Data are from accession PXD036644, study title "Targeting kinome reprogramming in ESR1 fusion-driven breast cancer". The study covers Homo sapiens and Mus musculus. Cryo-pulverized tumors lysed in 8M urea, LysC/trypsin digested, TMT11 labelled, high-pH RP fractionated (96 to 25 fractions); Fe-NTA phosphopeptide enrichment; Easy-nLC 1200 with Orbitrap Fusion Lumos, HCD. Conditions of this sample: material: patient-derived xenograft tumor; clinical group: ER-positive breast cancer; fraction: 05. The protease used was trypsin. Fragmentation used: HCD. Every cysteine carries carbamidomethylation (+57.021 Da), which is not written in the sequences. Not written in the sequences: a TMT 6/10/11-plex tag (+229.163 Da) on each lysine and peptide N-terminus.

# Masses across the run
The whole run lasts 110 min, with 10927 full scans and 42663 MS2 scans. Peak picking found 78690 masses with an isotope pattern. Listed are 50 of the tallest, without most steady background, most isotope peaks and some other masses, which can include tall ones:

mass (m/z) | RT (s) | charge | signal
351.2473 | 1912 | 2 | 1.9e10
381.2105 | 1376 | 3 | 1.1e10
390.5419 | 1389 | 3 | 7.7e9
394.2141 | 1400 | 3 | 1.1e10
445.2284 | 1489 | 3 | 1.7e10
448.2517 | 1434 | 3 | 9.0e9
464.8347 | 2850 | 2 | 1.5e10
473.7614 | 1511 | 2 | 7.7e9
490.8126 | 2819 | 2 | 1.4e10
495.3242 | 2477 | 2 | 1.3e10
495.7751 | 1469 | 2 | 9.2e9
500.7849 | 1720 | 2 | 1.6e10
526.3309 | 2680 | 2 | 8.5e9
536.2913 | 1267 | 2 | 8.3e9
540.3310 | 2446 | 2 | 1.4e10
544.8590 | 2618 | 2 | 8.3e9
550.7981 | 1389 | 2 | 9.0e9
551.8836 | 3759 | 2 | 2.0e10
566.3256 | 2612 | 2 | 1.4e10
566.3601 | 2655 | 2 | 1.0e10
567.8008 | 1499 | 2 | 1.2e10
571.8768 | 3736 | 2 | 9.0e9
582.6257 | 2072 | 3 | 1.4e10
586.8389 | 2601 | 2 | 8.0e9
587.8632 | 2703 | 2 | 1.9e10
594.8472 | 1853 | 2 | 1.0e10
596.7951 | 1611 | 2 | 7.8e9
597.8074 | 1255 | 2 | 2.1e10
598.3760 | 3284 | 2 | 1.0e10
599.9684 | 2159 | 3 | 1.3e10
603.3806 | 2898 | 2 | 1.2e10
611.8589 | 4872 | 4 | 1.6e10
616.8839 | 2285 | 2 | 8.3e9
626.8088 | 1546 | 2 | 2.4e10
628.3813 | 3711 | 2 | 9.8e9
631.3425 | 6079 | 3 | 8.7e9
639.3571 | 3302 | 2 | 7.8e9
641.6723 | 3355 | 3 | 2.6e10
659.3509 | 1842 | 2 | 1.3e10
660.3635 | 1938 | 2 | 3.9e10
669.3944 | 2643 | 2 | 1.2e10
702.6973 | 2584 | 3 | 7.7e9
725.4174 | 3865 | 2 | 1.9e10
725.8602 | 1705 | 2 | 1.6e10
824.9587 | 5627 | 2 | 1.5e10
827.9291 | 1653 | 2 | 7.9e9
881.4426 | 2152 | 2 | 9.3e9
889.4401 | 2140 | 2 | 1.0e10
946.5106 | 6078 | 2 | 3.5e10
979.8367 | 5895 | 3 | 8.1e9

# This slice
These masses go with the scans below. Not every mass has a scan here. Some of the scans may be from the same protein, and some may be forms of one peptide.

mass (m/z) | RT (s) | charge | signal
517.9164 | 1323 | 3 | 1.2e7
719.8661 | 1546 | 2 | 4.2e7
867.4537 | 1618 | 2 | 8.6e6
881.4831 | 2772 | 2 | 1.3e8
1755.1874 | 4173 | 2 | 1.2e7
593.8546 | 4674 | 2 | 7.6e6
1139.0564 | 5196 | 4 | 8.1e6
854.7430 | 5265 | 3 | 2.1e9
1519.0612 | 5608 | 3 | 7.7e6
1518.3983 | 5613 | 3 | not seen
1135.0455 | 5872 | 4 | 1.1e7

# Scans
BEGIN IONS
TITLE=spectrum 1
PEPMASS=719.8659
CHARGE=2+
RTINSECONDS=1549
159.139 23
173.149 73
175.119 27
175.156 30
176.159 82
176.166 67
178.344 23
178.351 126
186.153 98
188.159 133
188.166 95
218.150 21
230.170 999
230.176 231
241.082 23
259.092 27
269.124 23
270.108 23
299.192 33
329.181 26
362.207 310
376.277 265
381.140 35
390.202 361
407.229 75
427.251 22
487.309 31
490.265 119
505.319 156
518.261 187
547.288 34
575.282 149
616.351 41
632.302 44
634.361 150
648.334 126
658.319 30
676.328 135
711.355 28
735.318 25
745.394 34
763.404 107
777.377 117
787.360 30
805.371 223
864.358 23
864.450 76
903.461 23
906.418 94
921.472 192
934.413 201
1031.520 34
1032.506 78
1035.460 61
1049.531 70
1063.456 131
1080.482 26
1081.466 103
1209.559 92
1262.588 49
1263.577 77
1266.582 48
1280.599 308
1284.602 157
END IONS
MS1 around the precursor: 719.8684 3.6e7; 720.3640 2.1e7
Fragment ions:
whole tag 230.17
EE-H2O internal 241.08
EE internal 259.09
a1 362.21
y1 376.28
b1 390.20
y2-H2O 487.31
a2 490.27
y2 505.32
b2 518.26
a3 547.29
b3 575.28
y3-H2O 616.35
y3 634.36
a4 648.33
b4-H2O 658.32
b4 676.33
precursor-NH3^2 711.36
y4-H2O 745.39
y4 763.40
a5 777.38
b5-H2O 787.36
b5 805.37
y5 864.45
y6-H2O 903.46
a6 906.42
y6 921.47
b6 934.41
y7-H2O 1031.52
y7-NH3 1032.51
a7 1035.46
y7 1049.53
b7 1063.46
Candidate sequences:
* CQGTEEEK (99%)
From: Eukaryotic peptide chain release factor subunit 1 (ETF1, P62495)

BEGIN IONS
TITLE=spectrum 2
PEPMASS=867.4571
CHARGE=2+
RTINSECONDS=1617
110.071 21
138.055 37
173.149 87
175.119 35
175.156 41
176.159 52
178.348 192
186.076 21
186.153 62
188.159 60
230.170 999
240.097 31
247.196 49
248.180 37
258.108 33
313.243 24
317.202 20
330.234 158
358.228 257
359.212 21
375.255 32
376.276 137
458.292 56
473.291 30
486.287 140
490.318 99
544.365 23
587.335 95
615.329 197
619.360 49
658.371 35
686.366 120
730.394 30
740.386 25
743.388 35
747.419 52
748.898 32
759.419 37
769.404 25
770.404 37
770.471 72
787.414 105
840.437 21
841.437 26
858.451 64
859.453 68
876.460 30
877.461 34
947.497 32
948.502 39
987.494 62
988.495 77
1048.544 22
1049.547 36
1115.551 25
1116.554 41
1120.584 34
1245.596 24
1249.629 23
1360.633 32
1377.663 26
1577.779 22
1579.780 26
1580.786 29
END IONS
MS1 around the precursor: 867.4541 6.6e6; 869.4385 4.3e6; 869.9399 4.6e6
Fragment ions:
whole tag 230.17
QE-H2O internal 240.10
QE internal 258.11
a1 330.23
b1 358.23
y1 376.28
a2 458.29
y2-NH3 473.29
b2 486.29
y2 490.32
a3 587.34
b3 615.33
y3 619.36
a4 658.37
b4 686.37
y4-NH3 730.39
y4 747.42
a5 759.42
b5-H2O 769.40
b5 787.41
b6-H2O 840.44
b6 858.45
b6 isotope 859.45
y5 876.46
y5 isotope 877.46
y6 947.50
b7 987.49
b7 isotope 988.50
y7 1048.54
b8 1115.55
Candidate sequences:
* QQEATAEQENK (99%)
From: Trichoplein keratin filament-binding protein (TCHP, Q9BT92)

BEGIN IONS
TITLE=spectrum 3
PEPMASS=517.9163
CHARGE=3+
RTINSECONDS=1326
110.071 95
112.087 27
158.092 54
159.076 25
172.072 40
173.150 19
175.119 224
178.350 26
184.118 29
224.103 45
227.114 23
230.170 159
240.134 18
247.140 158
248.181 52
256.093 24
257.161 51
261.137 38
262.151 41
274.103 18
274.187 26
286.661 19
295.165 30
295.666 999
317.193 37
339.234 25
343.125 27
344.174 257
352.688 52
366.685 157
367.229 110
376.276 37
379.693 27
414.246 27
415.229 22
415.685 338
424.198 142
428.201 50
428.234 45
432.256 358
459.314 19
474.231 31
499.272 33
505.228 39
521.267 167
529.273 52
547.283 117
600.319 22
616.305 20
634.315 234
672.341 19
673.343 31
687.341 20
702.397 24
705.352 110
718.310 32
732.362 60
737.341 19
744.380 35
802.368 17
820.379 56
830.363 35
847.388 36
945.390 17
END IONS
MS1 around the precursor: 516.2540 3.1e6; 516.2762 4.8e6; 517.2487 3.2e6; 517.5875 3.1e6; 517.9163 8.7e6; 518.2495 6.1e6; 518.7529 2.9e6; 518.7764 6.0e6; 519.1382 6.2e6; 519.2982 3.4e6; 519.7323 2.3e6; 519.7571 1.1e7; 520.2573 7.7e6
Fragment ions:
immonium H 110.07
immonium R-NH3 112.09
y1-NH3 158.09
AS internal 159.08
y1 175.12
b1^2 184.12
whole tag 230.17
DAS-H2O internal 256.09
y2-NH3 257.16
b3^2 261.14
DAS internal 274.10
y2 274.19
a1 339.23
y7-H2O^2 344.17
b5^2 366.69
b1 367.23
y4-H2O 414.25
y4-NH3 415.23
b6-NH3^2 415.69
b6^2 424.20
y4 432.26
b3 521.27
y5-H2O 529.27
y5 547.28
y6-H2O 616.31
y6 634.32
y7-H2O 687.34
y7 705.35
b5 732.36
y8-H2O 802.37
y8 820.38
b6-NH3 830.36
b6 847.39
Candidate sequences:
* HN(-nh3)GPNDASDGTVR (75%)
From: Heterogeneous nuclear ribonucleoprotein H3 (HNRNPH3, P31942), if the peptide is right

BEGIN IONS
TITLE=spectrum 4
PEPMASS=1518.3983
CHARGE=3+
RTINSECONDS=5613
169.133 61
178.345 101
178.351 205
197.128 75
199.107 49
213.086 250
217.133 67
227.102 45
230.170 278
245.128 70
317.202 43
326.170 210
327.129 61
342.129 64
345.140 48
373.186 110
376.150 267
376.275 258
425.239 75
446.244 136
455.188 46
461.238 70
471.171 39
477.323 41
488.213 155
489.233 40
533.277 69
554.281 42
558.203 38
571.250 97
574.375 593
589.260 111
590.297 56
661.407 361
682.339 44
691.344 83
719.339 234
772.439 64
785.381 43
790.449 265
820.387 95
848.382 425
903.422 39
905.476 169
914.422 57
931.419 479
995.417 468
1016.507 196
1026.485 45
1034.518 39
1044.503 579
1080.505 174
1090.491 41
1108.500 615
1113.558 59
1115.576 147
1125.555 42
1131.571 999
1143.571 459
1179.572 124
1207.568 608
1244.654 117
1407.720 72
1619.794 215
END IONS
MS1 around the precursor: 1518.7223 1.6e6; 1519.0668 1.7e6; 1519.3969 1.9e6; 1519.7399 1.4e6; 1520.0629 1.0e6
Fragment ions:
VP-CO internal 169.13
VP internal 197.13
TP internal 199.11
PD internal 213.09
PF-CO internal 217.13
PE internal 227.10
whole tag 230.17
PF internal 245.13
b1 317.20
PVE internal 326.17
QDT-H2O internal 327.13
PED internal 342.13
QDT internal 345.14
PFQ internal 373.19
PDY internal 376.15
y1 376.28
PVEV internal 425.24
b2 446.24
PEDE internal 471.17
y2 477.32
PFQD internal 488.21
EM(ox)LV internal 489.23
b3 533.28
PVEVE internal 554.28
PEDES internal 558.20
y3 574.38
PFQDT internal 589.26
b4 590.30
y4 661.41
PVEVEQ internal 682.34
a5 691.34
b5 719.34
y5-H2O 772.44
y5 790.45
a6 820.39
b6 848.38
y6 905.48
b7-CH4SO 931.42
b7 995.42
y7-H2O 1016.51
y7 1034.52
b8-CH4SO 1044.50
a8 1080.51
b8-H2O 1090.49
b8 1108.50
y8-H2O 1113.56
y8 1131.57
b9-CH4SO 1143.57
a9 1179.57
b9 1207.57
y9 1244.65
y10 1407.72
y12 1619.79
Candidate sequences:
* SESGEEM(ox)LVPFQDTPVEVEQNTELPDYLPEDESPTK (99%)
From: Armadillo repeat-containing protein 1 (ARMC1, Q9NVT9)

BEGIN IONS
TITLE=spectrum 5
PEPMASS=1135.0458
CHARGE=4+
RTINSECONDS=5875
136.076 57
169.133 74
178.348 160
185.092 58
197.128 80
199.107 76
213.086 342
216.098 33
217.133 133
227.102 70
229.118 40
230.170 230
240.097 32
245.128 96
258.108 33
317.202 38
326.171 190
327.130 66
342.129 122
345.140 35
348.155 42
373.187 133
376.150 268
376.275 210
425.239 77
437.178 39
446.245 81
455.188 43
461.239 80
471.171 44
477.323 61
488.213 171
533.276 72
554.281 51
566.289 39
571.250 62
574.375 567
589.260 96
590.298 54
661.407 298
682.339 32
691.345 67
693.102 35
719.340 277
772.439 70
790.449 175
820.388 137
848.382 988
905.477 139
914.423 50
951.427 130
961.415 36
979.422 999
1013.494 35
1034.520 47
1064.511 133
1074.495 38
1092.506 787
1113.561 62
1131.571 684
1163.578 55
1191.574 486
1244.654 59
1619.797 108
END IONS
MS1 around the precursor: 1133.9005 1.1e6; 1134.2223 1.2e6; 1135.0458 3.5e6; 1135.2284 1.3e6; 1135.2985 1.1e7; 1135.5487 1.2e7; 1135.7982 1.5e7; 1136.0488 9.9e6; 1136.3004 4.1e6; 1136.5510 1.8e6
Compared with scan 4, this peptide measures about 16.02 Da lighter. The peaks in common include scan 4's y3, y4, y5, y6, y7, y8, y9 and y12. Moved by the same mass: scan 4's b9 to 1191.57.
Fragment ions:
immonium Y 136.08
VP-CO internal 169.13
SP internal 185.09
VP internal 197.13
TP internal 199.11
PD internal 213.09
NT internal 216.10
PF-CO internal 217.13
PE internal 227.10
VE internal 229.12
whole tag 230.17
EQ-H2O internal 240.10
PF internal 245.13
EQ internal 258.11
b1 317.20
PVE internal 326.17
QDT-H2O internal 327.13
PED internal 342.13
QDT internal 345.14
PFQ internal 373.19
PDY internal 376.15
y1 376.28
PVEV internal 425.24
b2 446.25
PEDE internal 471.17
y2 477.32
PFQD internal 488.21
b3 533.28
PVEVE internal 554.28
y8^2 566.29
y3 574.38
PFQDT internal 589.26
b4 590.30
y4 661.41
PVEVEQ internal 682.34
a5 691.35
b5 719.34
y5-H2O 772.44
y5 790.45
a6 820.39
b6 848.38
y6 905.48
a7 951.43
b7-H2O 961.42
b7 979.42
y7 1034.52
a8 1064.51
b8-H2O 1074.50
b8 1092.51
y8-H2O 1113.56
y8 1131.57
a9 1163.58
b9 1191.57
y9 1244.65
y12 1619.80
Candidate sequences:
* SESGEEMLVPFQDTPVEVEQNTELPDYLPEDESPTK (99%)
From: Armadillo repeat-containing protein 1 (ARMC1, Q9NVT9)

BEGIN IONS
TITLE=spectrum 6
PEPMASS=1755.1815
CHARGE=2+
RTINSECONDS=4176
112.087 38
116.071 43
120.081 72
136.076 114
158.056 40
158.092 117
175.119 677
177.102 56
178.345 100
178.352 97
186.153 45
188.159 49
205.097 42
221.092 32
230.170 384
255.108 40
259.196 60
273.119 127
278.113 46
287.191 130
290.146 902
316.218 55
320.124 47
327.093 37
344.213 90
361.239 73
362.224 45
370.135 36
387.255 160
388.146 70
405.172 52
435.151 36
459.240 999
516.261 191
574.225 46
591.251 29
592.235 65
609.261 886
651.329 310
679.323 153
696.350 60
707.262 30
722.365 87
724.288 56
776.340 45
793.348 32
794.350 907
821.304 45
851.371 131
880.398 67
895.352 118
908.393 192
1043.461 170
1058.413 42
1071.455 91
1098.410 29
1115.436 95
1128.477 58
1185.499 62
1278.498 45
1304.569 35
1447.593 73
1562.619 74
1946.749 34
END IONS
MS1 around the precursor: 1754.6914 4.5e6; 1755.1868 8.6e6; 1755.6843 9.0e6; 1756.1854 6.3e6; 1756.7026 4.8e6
Fragment ions:
immonium R-NH3 112.09
immonium F 120.08
immonium Y 136.08
y1-NH3 158.09
y1 175.12
GF-CO internal 177.10
GF internal 205.10
GY internal 221.09
whole tag 230.17
a1 259.20
y2-NH3 273.12
YN internal 278.11
b1 287.19
y2 290.15
a2 316.22
GFD internal 320.12
b2 344.21
y3-NH3 388.15
y3 405.17
GFDD internal 435.15
b3 459.24
b4 516.26
y5-H2O 591.25
y5-NH3 592.24
y5 609.26
a5 651.33
b5 679.32
y6-NH3 707.26
y6 724.29
b6-H2O 776.34
b6 794.35
y7-NH3 821.30
b7 851.37
a8 880.40
y8 895.35
b8 908.39
a9 1043.46
y9 1058.41
b9 1071.46
y10-NH3 1098.41
y10 1115.44
b10 1128.48
b11 1185.50
y11 1278.50
b13 1447.59
b14 1562.62
y17 1946.75
Candidate sequences:
* GGDGYDGGYGGFDDYGGYNNYGYGNDGFDDR picked at isotope +1 (85%)
* GGDGYDGGYGGFDDYGGYNN(deam)YGYGNDGFDDR (10%)
* GGDGYDGGYGGFDDYGGYN(deam)NYGYGNDGFDDR (5%)
Either deamidation, or the instrument picked a heavier isotope.
From: Heterogeneous nuclear ribonucleoprotein H3 (HNRNPH3, P31942)

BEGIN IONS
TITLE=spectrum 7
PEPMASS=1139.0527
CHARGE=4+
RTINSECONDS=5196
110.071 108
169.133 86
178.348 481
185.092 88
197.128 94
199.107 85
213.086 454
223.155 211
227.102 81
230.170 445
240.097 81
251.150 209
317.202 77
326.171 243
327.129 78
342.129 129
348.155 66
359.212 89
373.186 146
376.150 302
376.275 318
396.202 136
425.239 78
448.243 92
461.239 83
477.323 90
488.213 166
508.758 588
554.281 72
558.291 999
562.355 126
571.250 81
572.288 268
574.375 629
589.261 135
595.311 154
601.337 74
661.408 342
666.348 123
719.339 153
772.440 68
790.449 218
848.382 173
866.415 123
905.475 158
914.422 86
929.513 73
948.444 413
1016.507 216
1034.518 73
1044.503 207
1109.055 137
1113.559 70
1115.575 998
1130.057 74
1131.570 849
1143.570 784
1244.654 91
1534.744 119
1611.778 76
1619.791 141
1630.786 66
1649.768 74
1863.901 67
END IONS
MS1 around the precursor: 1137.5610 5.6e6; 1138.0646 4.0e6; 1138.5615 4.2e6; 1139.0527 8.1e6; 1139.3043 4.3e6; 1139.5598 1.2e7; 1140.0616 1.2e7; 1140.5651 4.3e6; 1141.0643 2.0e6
Same neutral mass as scan 4, at another charge, but 7 min earlier. Shared peaks include that scan's y3, y4, y5, y6, y7, y8, y9 and y12.
Fragment ions:
whole tag 230.17
b1 317.20
PVE internal 326.17
PED internal 342.13
PFQ internal 373.19
PDY internal 376.15
y1 376.28
PVEV internal 425.24
y2 477.32
PFQD internal 488.21
y7-H2O^2 508.76
PVEVE internal 554.28
b4-H2O 572.29
y3 574.38
PFQDT internal 589.26
y4 661.41
b5 719.34
y5-H2O 772.44
y5 790.45
b6 848.38
y6 905.48
y7-H2O 1016.51
y7 1034.52
b8-CH4SO 1044.50
y8-H2O 1113.56
y8 1131.57
b9-CH4SO 1143.57
y9 1244.65
y12 1619.79
b13-CH4SO 1630.79
Candidate sequences:
* SESGEEM(ox)LVPFQDTPVEVEQNTELPDYLPEDESPTK (90%)
From: Armadillo repeat-containing protein 1 (ARMC1, Q9NVT9)

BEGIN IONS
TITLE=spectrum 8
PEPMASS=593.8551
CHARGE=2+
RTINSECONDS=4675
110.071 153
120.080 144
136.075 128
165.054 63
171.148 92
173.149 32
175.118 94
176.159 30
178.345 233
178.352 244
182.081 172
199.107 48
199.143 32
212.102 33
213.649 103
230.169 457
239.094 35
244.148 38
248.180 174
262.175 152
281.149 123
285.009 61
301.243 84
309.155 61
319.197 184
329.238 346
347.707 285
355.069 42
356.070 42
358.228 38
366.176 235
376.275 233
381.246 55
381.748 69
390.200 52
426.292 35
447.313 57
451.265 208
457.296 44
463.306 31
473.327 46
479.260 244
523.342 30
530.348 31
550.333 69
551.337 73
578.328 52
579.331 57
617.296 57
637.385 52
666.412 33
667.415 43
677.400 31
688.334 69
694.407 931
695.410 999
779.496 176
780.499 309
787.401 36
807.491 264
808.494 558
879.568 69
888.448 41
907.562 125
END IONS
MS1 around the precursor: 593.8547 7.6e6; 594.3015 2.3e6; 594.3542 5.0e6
Fragment ions:
immonium Y 136.08
y1 182.08
whole tag 230.17
y2 281.15
a1 301.24
PPN internal 309.16
b1 329.24
PPNG internal 366.18
b2 426.29
PPNGL internal 479.26
b3 523.34
PPNGLV internal 578.33
b4 637.39
a5 666.41
b5 694.41
a6 779.50
b6 807.49
Candidate sequences:
* VPPNGLVVY (99%)
From: Eukaryotic peptide chain release factor subunit 1 (ETF1, P62495)

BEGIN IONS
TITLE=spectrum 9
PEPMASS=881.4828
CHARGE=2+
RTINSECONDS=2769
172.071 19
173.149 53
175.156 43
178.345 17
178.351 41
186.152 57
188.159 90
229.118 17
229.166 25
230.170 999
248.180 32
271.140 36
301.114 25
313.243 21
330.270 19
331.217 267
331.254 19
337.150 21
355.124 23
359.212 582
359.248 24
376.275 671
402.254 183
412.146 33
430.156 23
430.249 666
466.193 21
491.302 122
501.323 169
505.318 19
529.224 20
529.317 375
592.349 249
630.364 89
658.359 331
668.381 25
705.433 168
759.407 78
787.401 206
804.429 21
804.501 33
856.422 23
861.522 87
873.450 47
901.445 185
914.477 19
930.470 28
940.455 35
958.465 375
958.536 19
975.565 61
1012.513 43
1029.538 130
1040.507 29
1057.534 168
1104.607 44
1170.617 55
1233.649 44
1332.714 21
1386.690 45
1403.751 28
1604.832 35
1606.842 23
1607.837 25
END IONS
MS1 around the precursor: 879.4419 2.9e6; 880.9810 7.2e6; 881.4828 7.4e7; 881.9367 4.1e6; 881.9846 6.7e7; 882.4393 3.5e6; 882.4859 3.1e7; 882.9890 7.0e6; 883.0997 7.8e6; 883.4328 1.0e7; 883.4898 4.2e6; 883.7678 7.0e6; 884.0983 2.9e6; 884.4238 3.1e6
Fragment ions:
NG internal 172.07
VE internal 229.12
whole tag 230.17
NGV internal 271.14
ENG internal 301.11
a1 331.22
b1 359.21
y1-NH3 359.25
y1 376.28
a2 402.25
EENG internal 430.16
b2 430.25
y2 491.30
a3 501.32
b3 529.32
y3 592.35
a4 630.36
b4 658.36
y4 705.43
a5 759.41
b5 787.40
y5 804.50
y6 861.52
a6 873.45
b6 901.45
a7 930.47
b7-H2O 940.46
b7 958.47
y7-NH3 958.54
y7 975.57
a8 1029.54
b8-NH3 1040.51
b8 1057.53
y8 1104.61
b9 1170.62
y9 1233.65
y10 1332.71
b11 1386.69
y11 1403.75
Candidate sequences:
* EAVEENGVITDK (99%)
From: Lymphokine-activated killer T-cell-originated protein kinase (PBK, Q96KB5)

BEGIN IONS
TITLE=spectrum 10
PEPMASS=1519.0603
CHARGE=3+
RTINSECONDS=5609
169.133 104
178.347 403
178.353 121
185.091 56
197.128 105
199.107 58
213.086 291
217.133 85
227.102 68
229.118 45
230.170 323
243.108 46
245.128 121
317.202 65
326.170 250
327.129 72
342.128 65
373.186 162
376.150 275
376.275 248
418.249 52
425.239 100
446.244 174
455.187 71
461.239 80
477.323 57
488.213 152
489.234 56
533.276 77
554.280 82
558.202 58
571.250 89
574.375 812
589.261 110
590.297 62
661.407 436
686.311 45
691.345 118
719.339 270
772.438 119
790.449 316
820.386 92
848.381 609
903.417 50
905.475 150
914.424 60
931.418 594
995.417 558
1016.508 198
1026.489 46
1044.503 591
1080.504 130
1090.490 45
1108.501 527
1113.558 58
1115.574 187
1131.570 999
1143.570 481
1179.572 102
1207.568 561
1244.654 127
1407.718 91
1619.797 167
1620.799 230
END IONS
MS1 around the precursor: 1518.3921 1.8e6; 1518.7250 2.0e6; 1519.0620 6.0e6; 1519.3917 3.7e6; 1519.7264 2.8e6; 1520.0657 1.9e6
Fragment ions:
VP-CO internal 169.13
SP internal 185.09
VP internal 197.13
TP internal 199.11
PD internal 213.09
PF-CO internal 217.13
PE internal 227.10
VE internal 229.12
whole tag 230.17
QN internal 243.11
PF internal 245.13
b1 317.20
PVE internal 326.17
PED internal 342.13
PFQ internal 373.19
PDY internal 376.15
y1 376.28
a2 418.25
PVEV internal 425.24
b2 446.24
y2 477.32
PFQD internal 488.21
EM(ox)LV internal 489.23
b3 533.28
PVEVE internal 554.28
PEDES internal 558.20
y3 574.38
PFQDT internal 589.26
b4 590.30
y4 661.41
PFQDTP internal 686.31
a5 691.35
b5 719.34
y5-H2O 772.44
y5 790.45
a6 820.39
b6 848.38
y6 905.48
b7-CH4SO 931.42
b7 995.42
y7-H2O 1016.51
b8-CH4SO 1044.50
a8 1080.50
b8-H2O 1090.49
b8 1108.50
y8-H2O 1113.56
y8 1131.57
b9-CH4SO 1143.57
a9 1179.57
b9 1207.57
y9 1244.65
y10 1407.72
y12 1619.80
y12 isotope 1620.80
Candidate sequences:
* SESGEEM(ox)LVPFQDTPVEVEQNTELPDYLPEDESPTK picked at isotope +2 (90%)
* SESGEEM(ox)LVPFQDTPVEVEQN(deam)TELPDYLPEDESPTK picked at isotope +1 (5%)
Either deamidation, or the instrument picked a heavier isotope.
From: Armadillo repeat-containing protein 1 (ARMC1, Q9NVT9)

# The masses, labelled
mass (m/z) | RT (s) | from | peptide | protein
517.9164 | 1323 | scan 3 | HN(-nh3)GPNDASDGTVR (uncertain) | HNRNPH3, if the peptide is right
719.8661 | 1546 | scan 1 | CQGTEEEK | ETF1
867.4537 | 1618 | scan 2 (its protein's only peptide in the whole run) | QQEATAEQENK | TCHP (rests on one peptide)
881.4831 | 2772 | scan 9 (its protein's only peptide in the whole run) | EAVEENGVITDK | PBK (rests on one peptide)
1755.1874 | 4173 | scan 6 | GGDGYDGGYGGFDDYGGYNNYGYGNDGFDDR picked at isotope +1 | HNRNPH3
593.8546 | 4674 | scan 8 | VPPNGLVVY | ETF1
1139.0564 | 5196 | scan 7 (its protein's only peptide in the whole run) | SESGEEM(ox)LVPFQDTPVEVEQNTELPDYLPEDESPTK | ARMC1 (rests on one peptide)
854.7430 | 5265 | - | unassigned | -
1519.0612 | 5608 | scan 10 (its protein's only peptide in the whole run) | SESGEEM(ox)LVPFQDTPVEVEQNTELPDYLPEDESPTK picked at isotope +2 | ARMC1 (rests on one peptide)
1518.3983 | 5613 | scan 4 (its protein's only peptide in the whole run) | SESGEEM(ox)LVPFQDTPVEVEQNTELPDYLPEDESPTK | ARMC1 (rests on one peptide)
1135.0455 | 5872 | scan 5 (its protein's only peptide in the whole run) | SESGEEMLVPFQDTPVEVEQNTELPDYLPEDESPTK | ARMC1 (rests on one peptide)

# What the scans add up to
- Scans 1 and 8: 2 peptides of Eukaryotic peptide chain release factor subunit 1 (ETF1, P62495). These scans cover residues 88-96 and 335-342 of its 437 residues.